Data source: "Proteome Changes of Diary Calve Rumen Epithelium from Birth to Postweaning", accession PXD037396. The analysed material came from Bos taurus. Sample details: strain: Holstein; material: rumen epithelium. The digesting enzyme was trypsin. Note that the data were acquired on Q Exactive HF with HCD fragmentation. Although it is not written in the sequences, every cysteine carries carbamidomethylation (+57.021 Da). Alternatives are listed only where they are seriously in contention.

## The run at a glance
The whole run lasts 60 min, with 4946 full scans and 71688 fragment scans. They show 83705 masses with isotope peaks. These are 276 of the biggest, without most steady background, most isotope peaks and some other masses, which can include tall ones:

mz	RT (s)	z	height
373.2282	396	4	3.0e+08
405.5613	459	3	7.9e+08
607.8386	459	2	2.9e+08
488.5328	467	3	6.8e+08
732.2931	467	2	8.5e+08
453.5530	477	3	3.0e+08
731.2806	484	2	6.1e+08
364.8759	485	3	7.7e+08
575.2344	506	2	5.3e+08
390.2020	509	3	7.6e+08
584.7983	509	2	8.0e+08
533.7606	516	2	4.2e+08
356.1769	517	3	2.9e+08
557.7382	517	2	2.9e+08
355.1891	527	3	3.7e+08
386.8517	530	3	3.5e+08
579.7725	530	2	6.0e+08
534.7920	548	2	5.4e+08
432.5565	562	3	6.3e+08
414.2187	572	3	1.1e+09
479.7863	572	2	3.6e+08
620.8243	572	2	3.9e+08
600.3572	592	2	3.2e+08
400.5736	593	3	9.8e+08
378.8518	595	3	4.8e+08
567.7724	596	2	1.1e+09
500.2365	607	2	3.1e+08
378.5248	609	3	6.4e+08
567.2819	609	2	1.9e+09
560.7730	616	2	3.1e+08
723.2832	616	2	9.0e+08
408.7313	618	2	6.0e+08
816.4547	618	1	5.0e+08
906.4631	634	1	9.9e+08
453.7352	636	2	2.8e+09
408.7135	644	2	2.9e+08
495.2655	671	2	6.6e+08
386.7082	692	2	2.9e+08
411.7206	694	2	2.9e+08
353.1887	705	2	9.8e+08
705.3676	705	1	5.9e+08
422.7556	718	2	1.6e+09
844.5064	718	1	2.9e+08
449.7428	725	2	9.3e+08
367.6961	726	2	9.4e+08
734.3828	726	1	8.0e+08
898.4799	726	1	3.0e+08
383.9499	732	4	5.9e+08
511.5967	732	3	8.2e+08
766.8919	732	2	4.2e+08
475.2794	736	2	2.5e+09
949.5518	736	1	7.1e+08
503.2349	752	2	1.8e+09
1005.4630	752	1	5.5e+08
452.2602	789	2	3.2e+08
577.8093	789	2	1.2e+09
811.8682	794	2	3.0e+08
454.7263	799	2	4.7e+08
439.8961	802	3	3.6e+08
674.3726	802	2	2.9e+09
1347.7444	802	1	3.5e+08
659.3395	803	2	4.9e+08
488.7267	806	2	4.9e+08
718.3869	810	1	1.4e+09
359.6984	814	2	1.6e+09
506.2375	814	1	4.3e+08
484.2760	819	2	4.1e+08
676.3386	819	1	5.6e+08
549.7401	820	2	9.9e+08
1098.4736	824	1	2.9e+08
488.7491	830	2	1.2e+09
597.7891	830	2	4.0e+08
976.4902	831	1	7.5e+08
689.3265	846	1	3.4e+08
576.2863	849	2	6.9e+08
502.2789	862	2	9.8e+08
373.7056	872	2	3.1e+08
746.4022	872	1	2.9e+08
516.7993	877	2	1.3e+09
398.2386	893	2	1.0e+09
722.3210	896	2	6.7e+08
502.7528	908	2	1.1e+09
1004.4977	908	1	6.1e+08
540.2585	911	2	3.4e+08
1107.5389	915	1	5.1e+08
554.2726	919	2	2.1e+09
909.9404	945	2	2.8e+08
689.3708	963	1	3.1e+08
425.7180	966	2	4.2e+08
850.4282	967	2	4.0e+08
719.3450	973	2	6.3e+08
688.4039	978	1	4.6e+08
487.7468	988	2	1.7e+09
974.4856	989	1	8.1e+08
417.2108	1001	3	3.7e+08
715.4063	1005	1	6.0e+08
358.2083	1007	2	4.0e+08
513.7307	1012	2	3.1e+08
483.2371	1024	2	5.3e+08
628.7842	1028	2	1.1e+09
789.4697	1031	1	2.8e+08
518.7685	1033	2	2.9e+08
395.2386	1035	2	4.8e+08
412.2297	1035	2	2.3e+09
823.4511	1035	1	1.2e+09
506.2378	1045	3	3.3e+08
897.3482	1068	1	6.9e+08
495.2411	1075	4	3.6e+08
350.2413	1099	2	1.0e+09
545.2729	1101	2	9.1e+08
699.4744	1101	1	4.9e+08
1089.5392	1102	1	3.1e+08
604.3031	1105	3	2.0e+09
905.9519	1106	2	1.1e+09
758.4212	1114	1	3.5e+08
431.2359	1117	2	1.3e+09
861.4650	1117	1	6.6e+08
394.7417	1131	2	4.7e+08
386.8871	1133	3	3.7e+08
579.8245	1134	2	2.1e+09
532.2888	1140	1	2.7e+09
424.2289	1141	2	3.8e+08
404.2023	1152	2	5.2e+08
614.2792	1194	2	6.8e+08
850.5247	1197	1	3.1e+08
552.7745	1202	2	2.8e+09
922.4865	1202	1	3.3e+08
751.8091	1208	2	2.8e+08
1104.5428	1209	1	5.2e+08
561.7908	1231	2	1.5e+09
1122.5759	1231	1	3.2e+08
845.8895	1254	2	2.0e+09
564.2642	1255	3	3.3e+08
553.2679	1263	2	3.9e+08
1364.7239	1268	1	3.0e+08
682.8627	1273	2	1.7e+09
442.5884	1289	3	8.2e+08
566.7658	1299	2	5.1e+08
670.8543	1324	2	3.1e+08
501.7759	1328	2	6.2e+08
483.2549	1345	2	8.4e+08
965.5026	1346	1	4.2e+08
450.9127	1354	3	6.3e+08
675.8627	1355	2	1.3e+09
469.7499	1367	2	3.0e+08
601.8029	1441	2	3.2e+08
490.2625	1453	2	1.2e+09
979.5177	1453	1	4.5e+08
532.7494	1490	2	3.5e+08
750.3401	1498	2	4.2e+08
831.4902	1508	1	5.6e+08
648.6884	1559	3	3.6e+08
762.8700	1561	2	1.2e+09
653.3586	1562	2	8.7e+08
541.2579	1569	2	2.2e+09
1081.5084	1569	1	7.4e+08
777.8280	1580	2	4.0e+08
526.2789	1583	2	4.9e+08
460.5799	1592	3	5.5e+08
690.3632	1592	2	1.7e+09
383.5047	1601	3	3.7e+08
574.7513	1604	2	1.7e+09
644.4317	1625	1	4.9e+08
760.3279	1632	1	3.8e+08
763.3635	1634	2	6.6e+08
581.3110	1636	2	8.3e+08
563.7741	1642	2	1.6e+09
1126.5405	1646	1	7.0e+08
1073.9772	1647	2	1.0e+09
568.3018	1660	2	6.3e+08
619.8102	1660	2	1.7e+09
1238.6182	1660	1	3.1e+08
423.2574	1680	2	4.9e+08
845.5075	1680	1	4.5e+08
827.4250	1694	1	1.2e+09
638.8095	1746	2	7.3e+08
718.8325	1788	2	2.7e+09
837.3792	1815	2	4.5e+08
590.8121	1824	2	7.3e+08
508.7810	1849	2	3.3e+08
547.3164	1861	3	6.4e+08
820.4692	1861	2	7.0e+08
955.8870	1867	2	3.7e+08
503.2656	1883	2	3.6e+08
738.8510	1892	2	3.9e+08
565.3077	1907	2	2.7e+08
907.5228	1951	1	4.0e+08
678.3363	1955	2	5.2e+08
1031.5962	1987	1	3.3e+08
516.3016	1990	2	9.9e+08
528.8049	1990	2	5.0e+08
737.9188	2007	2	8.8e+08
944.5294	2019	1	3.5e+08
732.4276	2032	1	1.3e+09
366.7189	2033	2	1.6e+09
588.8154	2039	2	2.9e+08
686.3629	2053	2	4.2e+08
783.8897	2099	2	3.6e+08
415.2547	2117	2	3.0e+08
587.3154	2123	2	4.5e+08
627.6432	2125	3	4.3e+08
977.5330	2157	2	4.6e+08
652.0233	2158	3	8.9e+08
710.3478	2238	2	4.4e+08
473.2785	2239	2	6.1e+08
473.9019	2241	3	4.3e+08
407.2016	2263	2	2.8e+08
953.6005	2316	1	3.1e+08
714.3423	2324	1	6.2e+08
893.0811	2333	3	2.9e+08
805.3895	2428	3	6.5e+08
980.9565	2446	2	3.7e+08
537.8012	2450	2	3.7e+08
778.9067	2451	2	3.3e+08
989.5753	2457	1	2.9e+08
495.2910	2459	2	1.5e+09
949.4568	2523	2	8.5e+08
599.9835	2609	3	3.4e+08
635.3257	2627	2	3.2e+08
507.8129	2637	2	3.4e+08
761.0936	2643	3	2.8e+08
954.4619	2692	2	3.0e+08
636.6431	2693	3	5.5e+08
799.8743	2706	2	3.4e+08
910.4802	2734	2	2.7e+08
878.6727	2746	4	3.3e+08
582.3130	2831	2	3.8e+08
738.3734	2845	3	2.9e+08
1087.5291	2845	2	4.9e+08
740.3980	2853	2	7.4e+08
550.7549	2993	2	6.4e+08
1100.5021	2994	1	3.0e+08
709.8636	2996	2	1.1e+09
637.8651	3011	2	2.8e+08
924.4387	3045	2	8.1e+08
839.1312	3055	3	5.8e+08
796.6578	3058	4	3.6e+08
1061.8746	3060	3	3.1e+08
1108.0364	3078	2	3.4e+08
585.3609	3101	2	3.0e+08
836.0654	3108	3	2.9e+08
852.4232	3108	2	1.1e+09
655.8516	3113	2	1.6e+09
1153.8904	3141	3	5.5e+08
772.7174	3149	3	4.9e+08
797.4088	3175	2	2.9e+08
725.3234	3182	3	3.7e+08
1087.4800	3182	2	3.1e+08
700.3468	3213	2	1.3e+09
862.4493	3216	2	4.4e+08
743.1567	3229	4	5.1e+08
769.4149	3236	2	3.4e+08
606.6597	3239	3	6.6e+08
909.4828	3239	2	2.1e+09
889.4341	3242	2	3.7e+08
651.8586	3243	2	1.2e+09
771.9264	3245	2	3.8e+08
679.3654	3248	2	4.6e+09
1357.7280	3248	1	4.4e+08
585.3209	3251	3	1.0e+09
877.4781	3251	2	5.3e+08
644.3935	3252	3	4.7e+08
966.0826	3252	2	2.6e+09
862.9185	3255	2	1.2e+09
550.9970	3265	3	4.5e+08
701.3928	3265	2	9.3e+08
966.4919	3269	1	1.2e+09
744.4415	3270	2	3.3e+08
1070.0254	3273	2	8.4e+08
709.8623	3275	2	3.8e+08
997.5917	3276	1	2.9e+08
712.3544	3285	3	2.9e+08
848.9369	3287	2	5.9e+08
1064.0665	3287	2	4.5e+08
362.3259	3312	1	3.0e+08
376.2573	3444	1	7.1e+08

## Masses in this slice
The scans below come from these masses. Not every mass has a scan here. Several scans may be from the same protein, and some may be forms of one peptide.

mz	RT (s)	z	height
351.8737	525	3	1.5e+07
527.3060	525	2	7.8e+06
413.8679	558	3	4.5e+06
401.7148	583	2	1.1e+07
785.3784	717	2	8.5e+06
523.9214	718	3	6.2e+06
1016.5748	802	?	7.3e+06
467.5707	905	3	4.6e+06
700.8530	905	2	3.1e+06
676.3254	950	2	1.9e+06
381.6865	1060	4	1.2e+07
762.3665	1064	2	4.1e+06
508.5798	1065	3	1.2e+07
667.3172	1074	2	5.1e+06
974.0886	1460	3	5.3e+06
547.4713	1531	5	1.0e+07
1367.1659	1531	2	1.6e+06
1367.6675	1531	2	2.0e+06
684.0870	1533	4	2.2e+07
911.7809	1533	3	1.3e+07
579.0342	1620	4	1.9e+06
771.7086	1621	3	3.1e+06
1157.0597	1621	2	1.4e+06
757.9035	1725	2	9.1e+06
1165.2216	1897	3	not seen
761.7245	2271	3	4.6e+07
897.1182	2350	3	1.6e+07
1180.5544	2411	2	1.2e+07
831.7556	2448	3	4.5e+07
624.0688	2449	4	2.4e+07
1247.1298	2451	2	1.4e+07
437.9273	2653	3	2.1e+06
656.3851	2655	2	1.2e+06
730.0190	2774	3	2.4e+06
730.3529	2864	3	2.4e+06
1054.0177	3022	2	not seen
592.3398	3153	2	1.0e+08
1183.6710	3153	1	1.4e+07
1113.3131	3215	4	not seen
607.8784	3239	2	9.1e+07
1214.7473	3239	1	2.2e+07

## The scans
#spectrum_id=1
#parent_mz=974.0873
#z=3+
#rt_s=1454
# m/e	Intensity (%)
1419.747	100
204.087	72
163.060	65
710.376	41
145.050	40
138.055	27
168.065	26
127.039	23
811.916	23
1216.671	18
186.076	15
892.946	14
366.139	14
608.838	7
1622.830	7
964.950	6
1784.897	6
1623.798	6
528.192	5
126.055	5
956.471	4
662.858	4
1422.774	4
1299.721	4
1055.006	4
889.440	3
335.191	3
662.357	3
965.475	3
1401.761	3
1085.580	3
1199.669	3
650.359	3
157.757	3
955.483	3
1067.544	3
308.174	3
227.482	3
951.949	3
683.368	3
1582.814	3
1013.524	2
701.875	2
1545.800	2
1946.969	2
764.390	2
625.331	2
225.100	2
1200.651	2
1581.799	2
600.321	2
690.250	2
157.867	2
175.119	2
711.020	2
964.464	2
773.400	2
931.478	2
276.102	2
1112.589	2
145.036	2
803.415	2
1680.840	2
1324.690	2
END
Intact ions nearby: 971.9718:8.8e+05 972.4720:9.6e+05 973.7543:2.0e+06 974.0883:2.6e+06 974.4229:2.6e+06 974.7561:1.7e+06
Fragment annotation: oxonium HexNAc fragment (138.055) | oxonium HexNAc-2H2O (168.065) | oxonium HexNAc-H2O (186.076) | oxonium HexNAc (204.087) | b3 (308.174) | y3 (335.191) | oxonium HexHexNAc (366.139) | oxonium Hex2HexNAc (528.192) | Y0++ (608.838) | Y1++ (710.376) | Y2++ (811.916) | Y3++ (892.946) | Y5++ (1055.006) | y10-H2O (1085.580) | Y0 (1216.671) | Y1 (1419.747) | Y2 (1622.830) | Y3 (1784.897) | Y4 (1946.969)
Peptide candidates: {"LGHVN(HexNAc2Hex8)FTISTK picked at isotope +1": 0.90}

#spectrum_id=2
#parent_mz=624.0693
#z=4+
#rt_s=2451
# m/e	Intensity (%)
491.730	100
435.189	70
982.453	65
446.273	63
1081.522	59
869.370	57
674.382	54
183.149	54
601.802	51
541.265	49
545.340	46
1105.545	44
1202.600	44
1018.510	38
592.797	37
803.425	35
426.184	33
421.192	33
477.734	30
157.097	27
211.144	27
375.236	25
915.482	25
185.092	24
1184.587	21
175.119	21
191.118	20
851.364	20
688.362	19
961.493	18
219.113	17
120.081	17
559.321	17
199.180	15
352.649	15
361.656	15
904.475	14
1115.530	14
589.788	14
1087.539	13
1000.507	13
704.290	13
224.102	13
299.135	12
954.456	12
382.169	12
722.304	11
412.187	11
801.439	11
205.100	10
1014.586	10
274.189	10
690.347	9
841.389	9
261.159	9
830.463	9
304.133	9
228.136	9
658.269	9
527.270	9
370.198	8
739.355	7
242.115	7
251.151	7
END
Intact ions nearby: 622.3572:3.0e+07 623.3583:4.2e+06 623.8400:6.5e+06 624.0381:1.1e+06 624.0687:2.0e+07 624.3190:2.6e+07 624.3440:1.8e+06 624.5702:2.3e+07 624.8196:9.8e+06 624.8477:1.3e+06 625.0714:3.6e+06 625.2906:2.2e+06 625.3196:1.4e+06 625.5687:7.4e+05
Fragment annotation: immonium F (120.081) | int PS-CO (157.097) | y1 (175.119) | int PL-CO (183.149) | int PS (185.092) | int PL (211.144) | int PSG-H2O (224.102) | int PSG (242.115) | b2 (251.151) | int FL (261.159) | y2 (274.189) | int PSGG (299.135) | b6-H2O++ (352.649) | b6++ (361.656) | b3-H2O (370.198) | y3 (375.236) | b7-H2O++ (426.184) | b7++ (435.189) | y4 (446.273) | b8++ (491.730) | y20++++ (527.270) | b9++ (541.265) | y5 (545.340) | b10++ (589.788) | y12-H2O++ (592.797) | y12++ (601.802) | y6 (674.382) | b6-H2O (704.290) | b6 (722.304) | y7 (803.425) | b7-H2O (851.364) | b7 (869.370) | y8 (904.475) | a8 (954.456) | y9 (961.493) | b8 (982.453) | y10-H2O (1000.507) | y10 (1018.510) | b9 (1081.522) | y11-H2O (1087.539) | y11 (1105.545) | y12-H2O (1184.587) | y12 (1202.600)
Peptide candidates: {"HLHCSSFLVPLPSGGTEEVATVR": 0.99}

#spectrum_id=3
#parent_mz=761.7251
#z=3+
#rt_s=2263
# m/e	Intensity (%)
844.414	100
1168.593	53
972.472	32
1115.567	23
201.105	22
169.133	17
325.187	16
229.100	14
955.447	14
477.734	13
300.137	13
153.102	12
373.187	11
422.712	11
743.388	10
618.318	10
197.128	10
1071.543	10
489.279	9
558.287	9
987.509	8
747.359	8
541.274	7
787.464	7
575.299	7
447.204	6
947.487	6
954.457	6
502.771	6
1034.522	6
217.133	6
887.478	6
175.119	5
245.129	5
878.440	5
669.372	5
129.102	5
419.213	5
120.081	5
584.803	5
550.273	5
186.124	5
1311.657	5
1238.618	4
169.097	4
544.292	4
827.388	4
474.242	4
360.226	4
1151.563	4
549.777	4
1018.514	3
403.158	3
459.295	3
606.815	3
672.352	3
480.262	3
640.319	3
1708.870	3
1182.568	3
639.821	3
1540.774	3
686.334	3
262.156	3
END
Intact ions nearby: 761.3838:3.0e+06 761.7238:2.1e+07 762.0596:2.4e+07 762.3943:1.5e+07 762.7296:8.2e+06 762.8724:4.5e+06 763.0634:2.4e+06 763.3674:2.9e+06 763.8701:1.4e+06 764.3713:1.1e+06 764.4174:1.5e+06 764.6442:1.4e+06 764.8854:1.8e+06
Fragment annotation: immonium F (120.081) | int PA (169.097) | int PV-CO (169.133) | y1 (175.119) | int PV (197.128) | a2 (201.105) | int PF-CO (217.133) | b2 (229.100) | int PF (245.129) | b3 (300.137) | int QPV (325.187) | int PFQ (373.187) | a4 (419.213) | y7++ (422.712) | b4 (447.204) | y8-H2O++ (477.734) | y4 (489.279) | int PAPFQ (541.274) | b10-NH3++ (549.777) | b10++ (558.287) | b5 (575.299) | y10++ (584.803) | b11++ (606.815) | y5 (618.318) | y11-H2O++ (639.821) | y11-NH3++ (640.319) | b6 (672.352) | b7 (743.388) | y6 (747.359) | y7-NH3 (827.388) | y7 (844.414) | y8-H2O (954.457) | y8-NH3 (955.447) | y8 (972.472) | b9 (987.509) | y9 (1071.543) | b10 (1115.567) | y10-NH3 (1151.563) | y10 (1168.593) | y13 (1540.774) | y15 (1708.870)
Peptide candidates: {"PMAFKPAPFQPVQPEESQVR": 0.99}

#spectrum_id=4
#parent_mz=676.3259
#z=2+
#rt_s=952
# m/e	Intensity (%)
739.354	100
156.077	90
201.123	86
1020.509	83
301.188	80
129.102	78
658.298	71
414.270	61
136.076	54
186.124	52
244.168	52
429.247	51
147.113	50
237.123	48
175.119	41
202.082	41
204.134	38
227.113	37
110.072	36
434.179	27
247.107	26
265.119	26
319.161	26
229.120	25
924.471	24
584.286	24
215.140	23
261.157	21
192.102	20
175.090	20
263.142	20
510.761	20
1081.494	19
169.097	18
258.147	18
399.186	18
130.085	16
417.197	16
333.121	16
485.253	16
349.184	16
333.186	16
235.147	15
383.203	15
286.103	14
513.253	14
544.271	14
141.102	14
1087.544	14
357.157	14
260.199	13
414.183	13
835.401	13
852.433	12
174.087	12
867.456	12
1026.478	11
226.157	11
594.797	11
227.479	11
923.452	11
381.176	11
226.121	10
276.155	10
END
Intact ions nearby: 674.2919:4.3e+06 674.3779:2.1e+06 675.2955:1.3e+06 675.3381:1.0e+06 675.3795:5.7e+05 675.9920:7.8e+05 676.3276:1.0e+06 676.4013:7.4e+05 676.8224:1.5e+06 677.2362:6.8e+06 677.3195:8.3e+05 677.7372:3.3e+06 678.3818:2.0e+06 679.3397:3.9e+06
Fragment annotation: immonium H (110.072) | immonium Y (136.076) | y1 (156.077) | y2 (227.113) | a2 (237.123) | b2-H2O (247.107) | b2 (265.119) | int YGK (349.184) | int PMQ (357.157) | y4 (383.203) | int PMQG (414.183) | int KPMQ (485.253) | int PMQGV (513.253) | y10++ (544.271) | int PMQGVA (584.286) | y11++ (594.797) | y7 (739.354) | y8 (867.456) | y9 (924.471) | b9 (1026.478) | y10 (1087.544)
Peptide candidates: {"YTYGKPMQGVAH": 0.99}

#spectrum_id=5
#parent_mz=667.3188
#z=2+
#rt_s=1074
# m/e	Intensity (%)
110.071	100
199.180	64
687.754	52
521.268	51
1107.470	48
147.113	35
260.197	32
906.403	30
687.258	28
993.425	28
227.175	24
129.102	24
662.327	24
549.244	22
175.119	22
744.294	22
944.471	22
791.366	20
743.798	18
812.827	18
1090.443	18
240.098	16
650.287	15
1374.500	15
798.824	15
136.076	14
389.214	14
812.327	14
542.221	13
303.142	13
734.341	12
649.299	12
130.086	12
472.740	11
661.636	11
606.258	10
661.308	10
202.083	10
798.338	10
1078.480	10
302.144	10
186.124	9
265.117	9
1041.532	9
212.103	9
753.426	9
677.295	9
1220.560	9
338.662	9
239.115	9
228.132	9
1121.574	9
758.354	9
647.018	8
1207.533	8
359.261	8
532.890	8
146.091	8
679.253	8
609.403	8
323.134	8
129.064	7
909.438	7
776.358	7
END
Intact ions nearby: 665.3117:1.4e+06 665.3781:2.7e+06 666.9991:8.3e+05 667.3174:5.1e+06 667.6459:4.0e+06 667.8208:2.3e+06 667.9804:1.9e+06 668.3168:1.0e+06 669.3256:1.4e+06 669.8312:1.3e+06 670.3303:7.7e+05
Fragment annotation: y1-H2O (129.102) | y1-NH3 (130.086) | y1 (147.113) | a2 (199.180) | b2 (227.175) | y4 (389.214) | y5 (549.244) | y6 (662.327) | y7 (791.366) | y8 (906.403) | y9 (993.425) | y10-NH3 (1090.443) | y10 (1107.470) | y11 (1220.560)
Peptide candidates: {"ILNSN(deam)ELCGGQK": 0.99}

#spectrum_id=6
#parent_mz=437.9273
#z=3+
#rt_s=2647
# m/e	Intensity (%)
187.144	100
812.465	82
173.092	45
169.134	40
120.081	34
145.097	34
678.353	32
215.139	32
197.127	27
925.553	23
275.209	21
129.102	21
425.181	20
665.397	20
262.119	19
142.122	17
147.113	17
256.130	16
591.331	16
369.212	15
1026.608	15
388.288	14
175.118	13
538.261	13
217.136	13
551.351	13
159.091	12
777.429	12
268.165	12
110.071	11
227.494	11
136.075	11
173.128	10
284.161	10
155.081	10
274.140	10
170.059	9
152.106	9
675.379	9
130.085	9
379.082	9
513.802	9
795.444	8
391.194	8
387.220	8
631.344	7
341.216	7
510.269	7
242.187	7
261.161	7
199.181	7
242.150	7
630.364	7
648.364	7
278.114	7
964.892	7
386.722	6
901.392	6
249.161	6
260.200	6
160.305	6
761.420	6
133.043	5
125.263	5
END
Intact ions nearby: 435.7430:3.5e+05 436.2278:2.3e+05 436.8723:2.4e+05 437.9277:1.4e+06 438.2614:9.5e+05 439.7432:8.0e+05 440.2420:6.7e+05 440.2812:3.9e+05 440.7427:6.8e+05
Fragment annotation: immonium F (120.081) | y1-H2O (129.102) | y1-NH3 (130.085) | immonium Y (136.075) | int TA-CO (145.097) | y1 (147.113) | int TA-H2O (155.081) | int TA (173.092) | a2 (187.144) | b2-H2O (197.127) | b2 (215.139) | int LK (242.187) | int TAT-H2O (256.130) | int IF (261.161) | int FN (262.119) | b3-H2O (268.165) | int TAT (274.140) | y2 (275.209) | int NY (278.114) | b4-H2O (369.212) | b4 (387.220) | y3 (388.288) | int NYL (391.194) | int FNY (425.181) | y8++ (513.802) | y4 (551.351) | y10-NH3++ (591.331) | y5-NH3 (648.364) | y5 (665.397) | b7 (761.420) | y6-NH3 (795.444) | y6 (812.465) | y7 (925.553) | y8 (1026.608)
Peptide candidates: {"LTATIFNYLKK": 0.99}

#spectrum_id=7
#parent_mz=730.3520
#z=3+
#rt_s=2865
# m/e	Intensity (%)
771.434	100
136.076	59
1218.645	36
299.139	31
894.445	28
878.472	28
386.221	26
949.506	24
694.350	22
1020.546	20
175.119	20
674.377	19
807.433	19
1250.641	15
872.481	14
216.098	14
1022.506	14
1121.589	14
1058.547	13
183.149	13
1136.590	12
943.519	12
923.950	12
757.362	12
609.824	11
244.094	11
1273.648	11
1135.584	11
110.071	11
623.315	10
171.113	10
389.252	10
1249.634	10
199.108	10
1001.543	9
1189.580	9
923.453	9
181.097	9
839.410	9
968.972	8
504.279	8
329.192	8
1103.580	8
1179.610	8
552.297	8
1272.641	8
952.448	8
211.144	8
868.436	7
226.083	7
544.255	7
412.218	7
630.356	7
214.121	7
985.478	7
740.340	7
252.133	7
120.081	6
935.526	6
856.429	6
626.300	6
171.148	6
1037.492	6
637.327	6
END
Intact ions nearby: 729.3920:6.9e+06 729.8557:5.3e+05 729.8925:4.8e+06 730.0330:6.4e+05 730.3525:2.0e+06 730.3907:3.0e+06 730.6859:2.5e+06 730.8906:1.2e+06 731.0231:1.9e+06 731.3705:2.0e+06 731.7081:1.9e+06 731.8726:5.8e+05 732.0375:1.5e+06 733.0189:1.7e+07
Fragment annotation: immonium H (110.071) | immonium F (120.081) | immonium Y (136.076) | y1 (175.119) | a2 (299.139) | y10++ (637.327) | y7 (894.445) | y15-NH3++ (923.453) | y15-NH3++ 13C (923.950) | y9 (1136.590) | y10 (1273.648)
Peptide candidates: {"YYQNAYLHLQ(deam)PFYNPTR": 0.30, "YYQN(deam)AYLHLQPFYNPTR": 0.05}

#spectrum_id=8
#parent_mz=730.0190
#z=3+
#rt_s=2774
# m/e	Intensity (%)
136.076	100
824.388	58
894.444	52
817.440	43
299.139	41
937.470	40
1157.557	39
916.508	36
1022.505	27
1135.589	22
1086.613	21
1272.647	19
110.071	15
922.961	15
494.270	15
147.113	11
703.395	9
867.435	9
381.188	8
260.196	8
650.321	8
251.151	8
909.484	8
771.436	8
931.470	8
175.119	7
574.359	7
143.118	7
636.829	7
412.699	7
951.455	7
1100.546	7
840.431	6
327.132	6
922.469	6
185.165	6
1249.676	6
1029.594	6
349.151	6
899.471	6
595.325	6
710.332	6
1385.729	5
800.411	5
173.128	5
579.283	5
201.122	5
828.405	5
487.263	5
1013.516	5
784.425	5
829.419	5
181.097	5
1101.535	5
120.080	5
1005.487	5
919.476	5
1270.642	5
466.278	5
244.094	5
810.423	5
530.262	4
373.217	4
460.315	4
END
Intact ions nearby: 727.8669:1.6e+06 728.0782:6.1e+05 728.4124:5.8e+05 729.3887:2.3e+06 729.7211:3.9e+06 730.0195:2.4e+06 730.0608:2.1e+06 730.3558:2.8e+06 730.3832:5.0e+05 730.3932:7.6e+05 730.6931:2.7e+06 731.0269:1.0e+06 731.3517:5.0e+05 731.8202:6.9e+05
Fragment annotation: immonium H (110.071) | immonium F (120.080) | immonium Y (136.076) | y1 (175.119) | int LH (251.151) | a2 (299.139) | b2 (327.132) | int NAY (349.151) | y3 (373.217) | y4 (487.263) | y10++ (636.829) | y5 (650.321) | y13++ (810.423) | y14++ (867.435) | y7 (894.444) | y15-H2O++ (922.469) | y15-NH3++ (922.961) | y15++ (931.470) | y8-NH3 (1005.487) | y8 (1022.505) | y9 (1135.589) | y10 (1272.647) | y11 (1385.729)
Peptide candidates: {"YYQNAYLHLQPFYNPTR": 0.90}
Probable co-eluting peptide: VGSHITGGDIYGIVNENSLIK (3+), giving y1 (147.113) | y2 (260.196) | b4 (381.188) | y4 (460.315) | b5 (494.270) | y5 (574.359) | y6 (703.395) | y7 (817.440) | b9 (824.388) | y8 (916.508) | b10 (937.470) | y9 (1029.594) | y10 (1086.613) | b12 (1157.557) | y11 (1249.676) | b13 (1270.642)

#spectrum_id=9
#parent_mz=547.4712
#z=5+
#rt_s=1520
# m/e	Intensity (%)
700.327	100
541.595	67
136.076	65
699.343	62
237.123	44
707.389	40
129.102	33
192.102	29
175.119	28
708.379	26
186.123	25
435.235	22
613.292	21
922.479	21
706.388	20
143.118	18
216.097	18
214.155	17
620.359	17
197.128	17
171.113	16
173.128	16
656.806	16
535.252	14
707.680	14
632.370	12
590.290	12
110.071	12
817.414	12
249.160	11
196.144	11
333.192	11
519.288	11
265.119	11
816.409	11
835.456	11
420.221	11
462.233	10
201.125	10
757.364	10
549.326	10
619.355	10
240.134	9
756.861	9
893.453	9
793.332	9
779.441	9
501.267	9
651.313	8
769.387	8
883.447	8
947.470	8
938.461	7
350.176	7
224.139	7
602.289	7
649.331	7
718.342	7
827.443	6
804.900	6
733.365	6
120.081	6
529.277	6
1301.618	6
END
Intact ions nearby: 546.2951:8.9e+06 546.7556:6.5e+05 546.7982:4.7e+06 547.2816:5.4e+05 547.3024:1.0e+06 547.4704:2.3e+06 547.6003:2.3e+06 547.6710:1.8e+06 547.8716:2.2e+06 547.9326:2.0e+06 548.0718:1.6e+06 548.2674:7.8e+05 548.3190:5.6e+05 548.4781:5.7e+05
Fragment annotation: immonium H (110.071) | immonium Y (136.076) | y1 (175.119) | a2 (237.123) | b2 (265.119) | y5++ (350.176) | b11-NH3++ (590.290) | y4 (602.289) | b5 (613.292) | y10++ (651.313) | y5 (699.343) | y18+++ (707.680) | y12++ (769.387) | y13++ (804.900) | y6 (827.443) | y7-NH3 (938.461) | y10 (1301.618)
Peptide candidates: {"YTYGKPMQGVAHVSVCQKPYTYR": 0.90}

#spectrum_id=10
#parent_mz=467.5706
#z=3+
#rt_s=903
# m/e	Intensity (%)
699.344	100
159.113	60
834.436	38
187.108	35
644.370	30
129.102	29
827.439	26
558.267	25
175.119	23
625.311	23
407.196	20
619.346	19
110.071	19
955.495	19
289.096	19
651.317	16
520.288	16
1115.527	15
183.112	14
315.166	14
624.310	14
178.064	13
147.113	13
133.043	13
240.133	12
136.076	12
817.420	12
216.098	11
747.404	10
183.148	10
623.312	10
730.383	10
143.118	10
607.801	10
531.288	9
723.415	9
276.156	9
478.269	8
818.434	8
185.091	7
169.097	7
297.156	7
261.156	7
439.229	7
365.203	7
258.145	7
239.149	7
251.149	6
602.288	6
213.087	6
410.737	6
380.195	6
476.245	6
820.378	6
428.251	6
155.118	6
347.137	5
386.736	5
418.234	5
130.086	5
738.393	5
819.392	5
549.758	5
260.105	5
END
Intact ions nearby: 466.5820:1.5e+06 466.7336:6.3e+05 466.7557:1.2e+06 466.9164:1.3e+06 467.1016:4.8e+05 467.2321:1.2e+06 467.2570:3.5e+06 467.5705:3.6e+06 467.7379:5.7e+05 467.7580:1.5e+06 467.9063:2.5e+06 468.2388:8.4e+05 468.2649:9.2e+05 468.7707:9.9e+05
Relative to scan 9, this peptide measures about 1332.63 Da lighter. Shared peaks include scan 9's y1, y4, y5, y6 and y10++.
Fragment annotation: immonium C(cam) (133.043) | immonium Y (136.076) | a2 (159.113) | b2-H2O (169.097) | y1 (175.119) | b2 (187.108) | int SVC (347.137) | y3 (439.229) | y8-NH3++ (549.758) | y8++ (558.267) | y4 (602.288) | y9++ (607.801) | y10++ (651.317) | y5 (699.344) | y6 (827.439) | y7 (955.495) | y8 (1115.527)
Peptide candidates: {"VSVCQKPYTYR": 0.99}

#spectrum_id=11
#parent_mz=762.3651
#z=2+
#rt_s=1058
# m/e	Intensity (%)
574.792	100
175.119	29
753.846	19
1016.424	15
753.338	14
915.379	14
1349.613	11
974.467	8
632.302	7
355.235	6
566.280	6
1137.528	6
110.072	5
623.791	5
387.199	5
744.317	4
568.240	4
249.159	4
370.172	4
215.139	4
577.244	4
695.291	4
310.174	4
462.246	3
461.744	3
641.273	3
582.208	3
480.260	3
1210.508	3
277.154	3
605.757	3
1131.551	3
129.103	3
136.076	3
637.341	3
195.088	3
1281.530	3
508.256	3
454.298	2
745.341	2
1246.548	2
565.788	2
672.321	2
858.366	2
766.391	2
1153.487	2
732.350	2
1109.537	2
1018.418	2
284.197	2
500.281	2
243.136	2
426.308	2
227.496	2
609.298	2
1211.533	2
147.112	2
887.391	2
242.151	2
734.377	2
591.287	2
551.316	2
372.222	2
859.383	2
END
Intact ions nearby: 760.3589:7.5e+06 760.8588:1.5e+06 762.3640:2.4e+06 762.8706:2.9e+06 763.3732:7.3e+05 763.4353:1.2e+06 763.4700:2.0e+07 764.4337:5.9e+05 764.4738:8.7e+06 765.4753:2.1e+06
Fragment annotation: immonium H (110.072) | immonium Y (136.076) | y1 (175.119) | y3-NH3 (370.172) | y3 (387.199) | y7++ (461.744) | y7++ 13C (462.246) | y4 (500.281) | y9-H2O++ (565.788) | y9-NH3++ (566.280) | y9++ (574.792) | y10-NH3++ (623.791) | y10++ (632.302) | y5 (637.341) | y11-NH3++ (672.321) | precursor-NH3++ (753.846) | y6 (766.391) | b7 (887.391) | a9 (1109.537) | y9-NH3 (1131.551) | b9 (1137.528) | b11 (1349.613)
Peptide candidates: {"YPDPEREHLPDR": 0.99}

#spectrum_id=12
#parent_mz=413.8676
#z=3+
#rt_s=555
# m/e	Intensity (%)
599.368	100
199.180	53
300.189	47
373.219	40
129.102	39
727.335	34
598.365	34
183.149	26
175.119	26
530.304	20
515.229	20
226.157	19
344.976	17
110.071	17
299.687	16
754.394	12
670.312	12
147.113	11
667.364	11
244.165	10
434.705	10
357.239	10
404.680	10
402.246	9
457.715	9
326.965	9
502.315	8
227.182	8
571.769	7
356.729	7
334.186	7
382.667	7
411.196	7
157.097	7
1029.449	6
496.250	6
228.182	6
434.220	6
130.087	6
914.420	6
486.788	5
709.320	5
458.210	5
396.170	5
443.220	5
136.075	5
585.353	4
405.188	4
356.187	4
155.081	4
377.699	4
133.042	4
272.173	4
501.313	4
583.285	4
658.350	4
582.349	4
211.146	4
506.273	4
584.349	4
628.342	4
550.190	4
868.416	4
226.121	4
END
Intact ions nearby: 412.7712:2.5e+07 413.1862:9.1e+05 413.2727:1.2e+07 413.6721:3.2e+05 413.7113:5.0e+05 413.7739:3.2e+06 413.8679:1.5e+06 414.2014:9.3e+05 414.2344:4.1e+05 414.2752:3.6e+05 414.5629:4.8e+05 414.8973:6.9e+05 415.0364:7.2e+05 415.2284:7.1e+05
Fragment annotation: immonium H (110.071) | immonium C(cam) (133.042) | y1 (175.119) | a2 (183.149) | b2 (211.146) | y5++ (334.186) | y6++ (377.699) | y3 (402.246) | y7++ (457.715) | y8++ (515.229) | y4 (530.304) | y9++ (571.769) | y5 (667.364) | y6 (754.394) | y7 (914.420) | y8 (1029.449)
Peptide candidates: {"PIDCSHQNLR": 0.99}

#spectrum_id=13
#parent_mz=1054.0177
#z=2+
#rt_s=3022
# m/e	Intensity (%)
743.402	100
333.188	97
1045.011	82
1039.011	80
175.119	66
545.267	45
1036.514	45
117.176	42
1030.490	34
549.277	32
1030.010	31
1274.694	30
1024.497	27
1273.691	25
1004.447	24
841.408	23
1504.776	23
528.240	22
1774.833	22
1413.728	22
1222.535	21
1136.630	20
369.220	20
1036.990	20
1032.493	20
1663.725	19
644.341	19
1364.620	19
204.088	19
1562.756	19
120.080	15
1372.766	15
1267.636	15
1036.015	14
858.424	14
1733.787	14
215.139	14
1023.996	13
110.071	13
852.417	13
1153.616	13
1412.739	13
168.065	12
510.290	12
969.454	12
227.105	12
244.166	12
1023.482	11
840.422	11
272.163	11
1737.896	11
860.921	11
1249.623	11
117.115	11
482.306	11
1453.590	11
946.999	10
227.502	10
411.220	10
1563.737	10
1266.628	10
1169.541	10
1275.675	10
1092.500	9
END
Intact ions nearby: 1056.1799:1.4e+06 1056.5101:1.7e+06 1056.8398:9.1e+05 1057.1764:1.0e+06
Fragment annotation: y1 (175.119) | y3 (333.188) | int VPVD (411.220) | int PVDVV (510.290) | y5-NH3 (528.240) | y5 (545.267) | y6 (644.341) | y7 (743.402) | y8-H2O (840.422) | y8-NH3 (841.408) | y8 (858.424) | precursor-H2O++ (1045.011) | y11 (1153.616) | b12 (1249.623) | b13 (1364.620) | b15 (1562.756) | b17 (1774.833)
Peptide candidates: {"VASESISLEVPVDVVPDSAR + a potassium ion in place of a proton (+37.956 Da) (site open)": 0.40}

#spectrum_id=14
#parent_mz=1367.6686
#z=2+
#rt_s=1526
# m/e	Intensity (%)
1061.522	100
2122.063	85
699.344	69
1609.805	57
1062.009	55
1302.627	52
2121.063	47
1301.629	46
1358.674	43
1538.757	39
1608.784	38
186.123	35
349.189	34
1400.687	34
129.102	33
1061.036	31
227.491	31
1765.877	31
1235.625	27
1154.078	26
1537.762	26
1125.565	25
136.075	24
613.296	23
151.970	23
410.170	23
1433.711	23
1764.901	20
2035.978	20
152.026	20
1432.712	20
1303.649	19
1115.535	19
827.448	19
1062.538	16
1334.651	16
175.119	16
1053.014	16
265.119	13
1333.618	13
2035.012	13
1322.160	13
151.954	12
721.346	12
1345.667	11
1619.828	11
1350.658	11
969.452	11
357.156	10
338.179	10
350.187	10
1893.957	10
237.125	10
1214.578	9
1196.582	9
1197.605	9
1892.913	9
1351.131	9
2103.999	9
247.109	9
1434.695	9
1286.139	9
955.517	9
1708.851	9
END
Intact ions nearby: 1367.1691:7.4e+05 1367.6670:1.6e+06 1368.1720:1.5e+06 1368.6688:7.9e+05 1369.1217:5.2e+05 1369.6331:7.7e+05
Fragment annotation: immonium Y (136.075) | y1 (175.119) | int GK (186.123) | a2 (237.125) | b2-H2O (247.109) | b2 (265.119) | y2 (338.179) | int YGK (349.189) | b3-H2O (410.170) | b5 (613.296) | y5 (699.344) | y6 (827.448) | y7 (955.517) | b8 (969.452) | y18++ (1061.036) | y8 (1115.535) | b11 (1196.582) | y9 (1214.578) | y10 (1301.629) | y10 13C (1302.627) | b12 (1333.618) | precursor-NH3++ (1358.674) | y11 (1400.687) | b13 (1432.712) | b13 13C (1433.711) | y12 (1537.762) | y12 13C (1538.757) | y13 (1608.784) | y15 (1764.901) | y16 (1892.913) | b18 (2035.012) | y18-NH3 (2103.999) | y18 (2121.063) | y18 13C (2122.063)
Peptide candidates: {"YTYGKPMQGVAHVSVCQKPYTYR picked at isotope +1": 0.99}

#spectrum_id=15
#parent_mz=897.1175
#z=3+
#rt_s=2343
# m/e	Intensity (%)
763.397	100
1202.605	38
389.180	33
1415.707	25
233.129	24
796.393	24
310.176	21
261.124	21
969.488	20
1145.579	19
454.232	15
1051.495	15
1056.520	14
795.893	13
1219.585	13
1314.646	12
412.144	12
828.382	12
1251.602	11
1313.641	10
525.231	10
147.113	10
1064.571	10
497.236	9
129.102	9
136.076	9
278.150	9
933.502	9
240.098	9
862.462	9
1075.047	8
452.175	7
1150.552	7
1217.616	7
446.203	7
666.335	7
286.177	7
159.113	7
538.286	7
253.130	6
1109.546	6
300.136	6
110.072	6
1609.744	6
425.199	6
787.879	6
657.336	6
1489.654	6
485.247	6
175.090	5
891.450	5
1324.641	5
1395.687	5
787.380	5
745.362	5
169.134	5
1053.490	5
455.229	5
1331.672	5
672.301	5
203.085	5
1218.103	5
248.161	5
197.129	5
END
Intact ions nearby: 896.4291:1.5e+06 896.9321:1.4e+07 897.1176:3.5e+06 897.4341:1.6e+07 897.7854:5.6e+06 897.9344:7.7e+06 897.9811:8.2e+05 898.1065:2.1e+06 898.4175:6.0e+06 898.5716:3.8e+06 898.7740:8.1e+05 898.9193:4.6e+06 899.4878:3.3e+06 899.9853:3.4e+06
Fragment annotation: immonium H (110.072) | immonium Y (136.076) | b2-NH3 (240.098) | b4-NH3 (412.144) | y8++ (485.247) | b5-NH3 (525.231) | b6-NH3 (672.301) | y13-H2O++ (763.397) | y8 (969.488) | y9 (1056.520) | y10 (1219.585) | y12 (1415.707)
Peptide candidates: {"QQN(deam)GIFIQTDKPVYSPGQEVHFR": 0.55}

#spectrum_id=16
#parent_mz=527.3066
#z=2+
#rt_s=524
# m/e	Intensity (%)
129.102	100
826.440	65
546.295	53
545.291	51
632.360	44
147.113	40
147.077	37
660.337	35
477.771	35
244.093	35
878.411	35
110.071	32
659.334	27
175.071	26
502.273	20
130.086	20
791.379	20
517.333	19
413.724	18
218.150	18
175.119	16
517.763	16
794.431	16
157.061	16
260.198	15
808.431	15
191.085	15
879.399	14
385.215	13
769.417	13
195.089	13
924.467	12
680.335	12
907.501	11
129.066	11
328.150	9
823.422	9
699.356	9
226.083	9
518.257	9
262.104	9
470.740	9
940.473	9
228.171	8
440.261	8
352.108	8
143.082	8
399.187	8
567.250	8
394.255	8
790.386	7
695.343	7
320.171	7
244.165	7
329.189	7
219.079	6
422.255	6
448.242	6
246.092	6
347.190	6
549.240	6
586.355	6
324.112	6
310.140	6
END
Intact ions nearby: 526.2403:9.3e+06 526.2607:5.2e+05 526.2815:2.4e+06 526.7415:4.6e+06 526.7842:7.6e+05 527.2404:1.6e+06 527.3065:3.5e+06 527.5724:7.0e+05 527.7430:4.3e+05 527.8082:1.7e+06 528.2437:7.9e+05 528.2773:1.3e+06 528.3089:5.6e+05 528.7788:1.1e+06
Fragment annotation: immonium H (110.071) | y1-H2O (129.102) | y1-NH3 (130.086) | y1 (147.113) | b2 (228.171) | y2 (260.198) | y7++ (385.215) | a4 (394.255) | y8++ (413.724) | b4 (422.255) | y9++ (477.771) | y5 (517.333) | y6 (632.360) | y7 (769.417) | b8 (794.431) | y8-H2O (808.431) | y8 (826.440) | b9 (907.501)
Peptide candidates: {"VKGHDGSLLK": 0.99}

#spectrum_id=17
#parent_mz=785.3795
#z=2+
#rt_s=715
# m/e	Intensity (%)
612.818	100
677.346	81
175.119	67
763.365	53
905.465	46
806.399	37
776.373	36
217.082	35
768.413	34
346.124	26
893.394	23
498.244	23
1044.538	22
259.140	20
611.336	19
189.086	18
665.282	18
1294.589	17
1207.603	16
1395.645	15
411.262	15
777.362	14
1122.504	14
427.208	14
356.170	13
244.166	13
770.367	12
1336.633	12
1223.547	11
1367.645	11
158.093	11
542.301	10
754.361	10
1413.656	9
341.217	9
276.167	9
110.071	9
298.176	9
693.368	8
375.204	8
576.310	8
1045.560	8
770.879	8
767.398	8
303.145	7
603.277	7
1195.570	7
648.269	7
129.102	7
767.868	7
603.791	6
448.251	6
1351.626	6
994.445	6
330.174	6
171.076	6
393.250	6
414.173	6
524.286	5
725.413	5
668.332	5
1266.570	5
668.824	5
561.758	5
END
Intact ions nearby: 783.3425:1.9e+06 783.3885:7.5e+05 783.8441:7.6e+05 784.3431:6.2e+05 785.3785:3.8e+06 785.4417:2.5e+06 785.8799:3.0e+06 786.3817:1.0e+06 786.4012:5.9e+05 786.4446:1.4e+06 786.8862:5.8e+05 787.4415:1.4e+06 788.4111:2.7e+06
Fragment annotation: y1-NH3 (158.093) | y1 (175.119) | a2 (189.086) | b2 (217.082) | y2-NH3 (259.140) | y2 (276.167) | y3-NH3 (330.174) | b3 (346.124) | y4 (448.251) | b9++ (561.758) | y5 (576.310) | b10-H2O++ (603.277) | y10++ (612.818) | b5 (665.282) | y11-H2O++ (668.332) | y11-NH3++ (668.824) | precursor-H2O++ (776.373) | y7 (806.399) | b7 (893.394) | y8 (905.465) | b8 (994.445) | y9-NH3 (1044.538) | b9 (1122.504) | y10-NH3 (1207.603) | b10 (1223.547) | b11 (1294.589) | y11-NH3 (1336.633) | a12 (1367.645) | b12 (1395.645)
Peptide candidates: {"SEEYRVETQTATR": 0.99}

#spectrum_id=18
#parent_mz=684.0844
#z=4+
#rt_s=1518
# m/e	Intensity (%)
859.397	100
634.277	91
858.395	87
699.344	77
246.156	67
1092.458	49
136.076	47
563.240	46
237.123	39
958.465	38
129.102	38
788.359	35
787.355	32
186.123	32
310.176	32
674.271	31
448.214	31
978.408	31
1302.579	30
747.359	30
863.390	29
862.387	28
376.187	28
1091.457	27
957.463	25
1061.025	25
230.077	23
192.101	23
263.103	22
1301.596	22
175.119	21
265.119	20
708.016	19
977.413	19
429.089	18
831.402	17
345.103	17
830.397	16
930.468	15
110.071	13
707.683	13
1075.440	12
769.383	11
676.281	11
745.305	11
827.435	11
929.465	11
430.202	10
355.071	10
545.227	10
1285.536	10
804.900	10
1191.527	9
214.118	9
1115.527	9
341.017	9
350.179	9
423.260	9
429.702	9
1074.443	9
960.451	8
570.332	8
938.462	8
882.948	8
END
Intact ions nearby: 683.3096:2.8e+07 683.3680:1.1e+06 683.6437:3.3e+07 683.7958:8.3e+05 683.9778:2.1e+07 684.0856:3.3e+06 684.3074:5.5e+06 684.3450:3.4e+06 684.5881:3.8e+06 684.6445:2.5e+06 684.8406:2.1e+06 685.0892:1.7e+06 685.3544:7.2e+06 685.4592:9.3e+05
The same neutral mass as scan 9, at another charge and at about the same time. Shared peaks include scan 9's b2, y1, y5, y5++, y6, y12++, y13++ and y18+++.
Fragment annotation: immonium H (110.071) | immonium Y (136.076) | y1 (175.119) | a2 (237.123) | b2 (265.119) | y5++ (350.179) | y5 (699.344) | y18+++ (707.683) | y18+++ 13C (708.016) | y12++ (769.383) | y13++ (804.900) | y6 (827.435) | y15++ (882.948) | y7-NH3 (938.462) | y18++ (1061.025) | y8 (1115.527)
Peptide candidates: {"YTYGKPMQGVAHVSVCQKPYTYR": 0.90}
Probable co-eluting peptide: GDRSEELAVNDDLADSDAR (3+), giving y2 (246.156) | y4 (448.214) | b5 (545.227) | y5 (563.240) | y6 (634.277) | b6 (674.271) | y7 (747.359) | b7 (787.355) | b8 (858.395) | y8 (862.387) | b9 (957.463) | y9 (977.413) | y10 (1091.457)

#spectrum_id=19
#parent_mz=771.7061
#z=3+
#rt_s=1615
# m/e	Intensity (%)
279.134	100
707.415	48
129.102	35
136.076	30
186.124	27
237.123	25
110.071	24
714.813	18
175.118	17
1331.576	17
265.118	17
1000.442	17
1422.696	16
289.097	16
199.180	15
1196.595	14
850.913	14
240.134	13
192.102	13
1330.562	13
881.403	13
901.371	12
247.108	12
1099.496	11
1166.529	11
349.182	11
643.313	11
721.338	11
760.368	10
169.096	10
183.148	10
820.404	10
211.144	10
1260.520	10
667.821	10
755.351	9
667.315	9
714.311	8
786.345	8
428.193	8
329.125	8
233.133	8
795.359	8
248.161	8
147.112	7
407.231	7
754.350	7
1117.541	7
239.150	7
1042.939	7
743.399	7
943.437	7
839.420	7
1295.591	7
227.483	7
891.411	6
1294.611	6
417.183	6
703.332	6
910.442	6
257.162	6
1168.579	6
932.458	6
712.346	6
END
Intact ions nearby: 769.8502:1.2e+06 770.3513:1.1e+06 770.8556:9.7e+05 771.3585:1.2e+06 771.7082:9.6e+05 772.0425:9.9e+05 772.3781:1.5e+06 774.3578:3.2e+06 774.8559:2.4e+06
Relative to scan 18, the neutral mass is about 420.21 Da lighter. The peaks in common include that scan's b2. Moved by the same mass, divided by the ion's charge: scan 18's y5 to 279.134 (y2 here), y6 to 407.231 (y3 here), y18++ to 850.913 (y15++ here).
Fragment annotation: immonium H (110.071) | immonium Y (136.076) | a2 (237.123) | b2-H2O (247.108) | b2 (265.118) | y2 (279.134) | y3 (407.231) | b12++ (667.315) | b12++ 13C (667.821) | b14++ (760.368) | y15++ (850.913) | y7 (881.403) | y9 (1117.541) | a11 (1168.579) | b11 (1196.595)
Peptide candidates: {"YTYGKPMQGVAHVSVCQKPY": 0.90}

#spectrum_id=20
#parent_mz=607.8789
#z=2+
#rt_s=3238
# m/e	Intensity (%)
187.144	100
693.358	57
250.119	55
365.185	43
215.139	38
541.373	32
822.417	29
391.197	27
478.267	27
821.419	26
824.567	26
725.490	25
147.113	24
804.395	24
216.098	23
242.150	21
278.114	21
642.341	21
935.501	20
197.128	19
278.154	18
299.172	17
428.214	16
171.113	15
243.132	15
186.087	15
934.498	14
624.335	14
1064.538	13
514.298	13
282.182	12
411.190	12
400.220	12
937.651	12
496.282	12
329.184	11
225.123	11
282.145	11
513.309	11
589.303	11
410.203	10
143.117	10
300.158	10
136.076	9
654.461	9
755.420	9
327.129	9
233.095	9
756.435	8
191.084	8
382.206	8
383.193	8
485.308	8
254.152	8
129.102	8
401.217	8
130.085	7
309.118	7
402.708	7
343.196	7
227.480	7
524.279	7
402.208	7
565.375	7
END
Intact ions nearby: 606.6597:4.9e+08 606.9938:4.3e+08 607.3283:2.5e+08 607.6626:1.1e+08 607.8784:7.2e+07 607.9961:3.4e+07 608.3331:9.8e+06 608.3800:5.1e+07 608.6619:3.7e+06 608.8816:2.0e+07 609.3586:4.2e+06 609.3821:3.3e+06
Fragment annotation: y1-H2O (129.102) | y1-NH3 (130.085) | immonium Y (136.076) | y1 (147.113) | a2 (250.119) | b2 (278.114) | int ALP (282.182) | b3 (391.197) | y5 (541.373) | y6 (654.461) | y7 (725.490) | y8 (824.567) | y9 (937.651)
Peptide candidates: {"NYLVALPALLK": 0.99}

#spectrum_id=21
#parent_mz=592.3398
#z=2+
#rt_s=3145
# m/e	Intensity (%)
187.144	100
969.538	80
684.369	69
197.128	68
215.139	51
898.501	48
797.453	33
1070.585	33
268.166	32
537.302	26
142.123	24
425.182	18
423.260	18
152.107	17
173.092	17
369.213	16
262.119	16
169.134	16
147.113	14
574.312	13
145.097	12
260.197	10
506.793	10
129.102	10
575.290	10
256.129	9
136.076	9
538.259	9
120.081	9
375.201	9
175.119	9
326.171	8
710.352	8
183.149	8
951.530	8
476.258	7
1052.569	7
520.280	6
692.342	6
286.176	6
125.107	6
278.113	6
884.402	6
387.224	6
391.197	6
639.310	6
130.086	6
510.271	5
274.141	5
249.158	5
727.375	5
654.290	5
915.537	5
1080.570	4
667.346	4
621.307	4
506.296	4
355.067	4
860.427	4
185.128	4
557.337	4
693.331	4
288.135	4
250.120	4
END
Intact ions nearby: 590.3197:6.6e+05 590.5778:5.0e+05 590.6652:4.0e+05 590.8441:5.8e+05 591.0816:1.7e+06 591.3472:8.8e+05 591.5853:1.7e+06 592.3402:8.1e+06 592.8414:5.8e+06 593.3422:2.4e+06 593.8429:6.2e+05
Against scan 6, the neutral mass is about 128.10 Da lighter. The peaks in common include scan 6's b2, b4 and y1. Moved by the same mass: scan 6's y3 to 260.197 (y2 here), y4 to 423.260 (y3 here), y5 to 537.302 (y4 here), y6 to 684.369 (y5 here), y7 to 797.453 (y6 here).
Fragment annotation: immonium F (120.081) | y1-H2O (129.102) | y1-NH3 (130.086) | immonium Y (136.076) | int TA-CO (145.097) | y1 (147.113) | int TA (173.092) | a2 (187.144) | b2-H2O (197.128) | b2 (215.139) | int NY-CO (250.120) | int TAT-H2O (256.129) | y2 (260.197) | int FN (262.119) | b3-H2O (268.166) | int TAT (274.141) | int NY (278.113) | b3 (286.176) | b4-H2O (369.213) | int IFN (375.201) | b4 (387.224) | int NYL (391.197) | y3 (423.260) | int FNY (425.182) | y4-NH3 (520.280) | y4 (537.302) | y5-NH3 (667.346) | y5 (684.369) | y6 (797.453) | y7 (898.501) | y8-H2O (951.530) | y8 (969.538) | y9-H2O (1052.569) | y9 (1070.585)
Peptide candidates: {"LTATIFNYLK": 0.99}

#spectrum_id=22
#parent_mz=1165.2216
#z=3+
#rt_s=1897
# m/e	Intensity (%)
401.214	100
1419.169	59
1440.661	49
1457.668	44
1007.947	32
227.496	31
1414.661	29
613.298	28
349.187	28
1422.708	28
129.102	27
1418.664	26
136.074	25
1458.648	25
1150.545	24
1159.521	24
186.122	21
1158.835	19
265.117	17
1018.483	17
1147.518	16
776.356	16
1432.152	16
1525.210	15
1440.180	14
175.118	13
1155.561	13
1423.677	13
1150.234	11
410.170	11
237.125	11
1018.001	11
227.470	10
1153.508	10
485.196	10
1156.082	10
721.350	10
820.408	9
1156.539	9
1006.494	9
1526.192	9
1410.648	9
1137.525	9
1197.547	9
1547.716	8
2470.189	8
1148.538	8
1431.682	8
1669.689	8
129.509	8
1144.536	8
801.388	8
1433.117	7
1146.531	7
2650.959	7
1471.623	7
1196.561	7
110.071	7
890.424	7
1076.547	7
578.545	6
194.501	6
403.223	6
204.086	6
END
Fragment annotation: immonium H (110.071) | immonium Y (136.074) | y1 (175.118) | a2 (237.125) | b2 (265.117) | int YGK (349.187) | y3 (401.214) | b3-H2O (410.170) | b4 (485.196) | b5 (613.298) | y6 (776.356) | b15-H2O++ (801.388) | b16++ (890.424) | b18++ (1018.483) | b20++ (1148.538) | y9 (1196.561) | b11 (1197.547) | b24-NH3++ (1431.682) | b24++ (1440.180)
Peptide candidates: {"YTYGKPMQ(deam)GVAHVSVCQKPYTYRYPDPER picked at isotope +2": 0.60, "YTYGKPMQGVAHVSVCQ(deam)KPYTYRYPDPER picked at isotope +2": 0.30}

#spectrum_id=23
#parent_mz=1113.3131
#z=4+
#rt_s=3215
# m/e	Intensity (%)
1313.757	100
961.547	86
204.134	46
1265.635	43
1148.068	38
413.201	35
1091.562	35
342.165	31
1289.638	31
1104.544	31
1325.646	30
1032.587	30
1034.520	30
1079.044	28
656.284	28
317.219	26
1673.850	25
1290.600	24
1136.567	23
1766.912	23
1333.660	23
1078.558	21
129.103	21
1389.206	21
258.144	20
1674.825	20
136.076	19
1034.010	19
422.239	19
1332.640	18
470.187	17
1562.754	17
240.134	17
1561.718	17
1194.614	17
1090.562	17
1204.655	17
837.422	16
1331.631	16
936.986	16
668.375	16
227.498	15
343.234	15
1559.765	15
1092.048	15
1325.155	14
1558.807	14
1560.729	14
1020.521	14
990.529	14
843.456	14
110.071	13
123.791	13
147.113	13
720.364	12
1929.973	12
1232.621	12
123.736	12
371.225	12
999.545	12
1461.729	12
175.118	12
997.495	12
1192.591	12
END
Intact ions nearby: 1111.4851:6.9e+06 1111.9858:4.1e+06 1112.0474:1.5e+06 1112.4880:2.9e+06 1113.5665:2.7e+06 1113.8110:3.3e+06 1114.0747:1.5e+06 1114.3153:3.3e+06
Fragment annotation: immonium H (110.071) | y1-H2O (129.103) | immonium Y (136.076) | y1 (147.113) | y2 (204.134) | b3-H2O (240.134) | b3 (258.144) | y3 (317.219) | a4 (343.234) | b4 (371.225) | y7++ (422.239) | int PDQE (470.187) | b13++ (720.364) | y14++ (837.422) | y7 (843.456) | y16++ (936.986) | y8 (990.529) | b18++ (1034.010) | b18++ 13C (1034.520) | y19++ (1078.558) | b19++ (1090.562) | y9 (1091.562) | b20++ (1148.068) | y21++ (1192.591) | b11-NH3 (1194.614) | y10 (1204.655) | b23++ (1289.638) | b24++ (1325.155) | b24++ 13C (1325.646) | y23-H2O++ (1333.660) | b25++ (1389.206) | y13-H2O (1558.807) | y13-NH3 (1559.765) | y14 (1673.850) | b16 (1766.912) | b17 (1929.973)
Peptide candidates: {"LSGILECGRPQEVLVDYHIDPADAKPDQEITFSYYLIGK": 0.90}

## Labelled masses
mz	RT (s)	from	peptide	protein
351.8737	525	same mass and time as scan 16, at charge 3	VKGHDGSLLK	A2ML1
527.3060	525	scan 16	VKGHDGSLLK	A2ML1
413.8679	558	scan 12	PIDCSHQNLR	A2ML1
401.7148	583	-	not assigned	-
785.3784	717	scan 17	SEEYRVETQTATR	A2ML1
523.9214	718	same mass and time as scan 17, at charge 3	SEEYRVETQTATR	A2ML1
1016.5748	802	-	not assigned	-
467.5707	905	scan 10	VSVCQKPYTYR	A2ML1
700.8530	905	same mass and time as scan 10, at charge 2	VSVCQKPYTYR	A2ML1
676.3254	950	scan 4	YTYGKPMQGVAH	A2ML1
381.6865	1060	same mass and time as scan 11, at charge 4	YPDPEREHLPDR	A2ML1
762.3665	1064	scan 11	YPDPEREHLPDR	A2ML1
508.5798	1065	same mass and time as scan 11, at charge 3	YPDPEREHLPDR	A2ML1
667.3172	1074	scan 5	ILNSN(deam)ELCGGQK	A2ML1
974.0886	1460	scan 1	LGHVN(HexNAc2Hex8)FTISTK picked at isotope +1	A2ML1
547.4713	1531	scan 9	YTYGKPMQGVAHVSVCQKPYTYR	A2ML1
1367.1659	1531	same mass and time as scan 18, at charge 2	YTYGKPMQGVAHVSVCQKPYTYR	A2ML1
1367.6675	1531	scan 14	YTYGKPMQGVAHVSVCQKPYTYR picked at isotope +1	A2ML1
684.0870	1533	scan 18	YTYGKPMQGVAHVSVCQKPYTYR	A2ML1
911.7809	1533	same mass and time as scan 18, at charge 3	YTYGKPMQGVAHVSVCQKPYTYR	A2ML1
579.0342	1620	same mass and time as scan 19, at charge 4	YTYGKPMQGVAHVSVCQKPY	A2ML1
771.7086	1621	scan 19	YTYGKPMQGVAHVSVCQKPY	A2ML1
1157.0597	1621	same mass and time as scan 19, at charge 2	YTYGKPMQGVAHVSVCQKPY	A2ML1
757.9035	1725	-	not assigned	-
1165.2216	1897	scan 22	YTYGKPMQ(deam)GVAHVSVCQKPYTYRYPDPER picked at isotope +2 (uncertain)	A2ML1
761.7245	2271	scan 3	PMAFKPAPFQPVQPEESQVR	A2ML1
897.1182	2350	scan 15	QQN(deam)GIFIQTDKPVYSPGQEVHFR (uncertain)	A2ML1, if the peptide is right
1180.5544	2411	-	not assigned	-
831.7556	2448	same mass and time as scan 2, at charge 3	HLHCSSFLVPLPSGGTEEVATVR	A2ML1
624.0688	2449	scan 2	HLHCSSFLVPLPSGGTEEVATVR	A2ML1
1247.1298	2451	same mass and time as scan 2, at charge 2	HLHCSSFLVPLPSGGTEEVATVR	A2ML1
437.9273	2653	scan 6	LTATIFNYLKK	A2ML1
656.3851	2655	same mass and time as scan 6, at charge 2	LTATIFNYLKK	A2ML1
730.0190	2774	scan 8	YYQNAYLHLQPFYNPTR	A2ML1
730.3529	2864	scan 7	YYQNAYLHLQ(deam)PFYNPTR (only a guess)	A2ML1, if the peptide is right
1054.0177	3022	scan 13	VASESISLEVPVDVVPDSAR, carrying a potassium ion in place of a proton (+37.956 Da) at an undetermined site (only a guess)	A2ML1, if the peptide is right
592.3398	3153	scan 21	LTATIFNYLK	A2ML1
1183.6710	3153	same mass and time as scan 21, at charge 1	LTATIFNYLK	A2ML1
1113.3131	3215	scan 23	LSGILECGRPQEVLVDYHIDPADAKPDQEITFSYYLIGK	A2ML1
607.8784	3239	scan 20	NYLVALPALLK	A2ML1
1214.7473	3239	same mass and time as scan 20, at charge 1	NYLVALPALLK	A2ML1

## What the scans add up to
- Scans 1, 2, 3, 4, 5, 6, 8, 9, 10, 11, 12, 14, 16, 17, 18, 19, 20, 21, 22 and 23: 18 peptides of Alpha-2-macroglobulin like 1 (A2ML1, F1MB32). These scans cover residues 24-34, 77-99, 246-280, 365-374, 435-451, 459-497, 692-701, 715-734, 812-822, 833-845 and 867-889 of its 1458 residues. Scans 7, 13 and 15 may belong here too.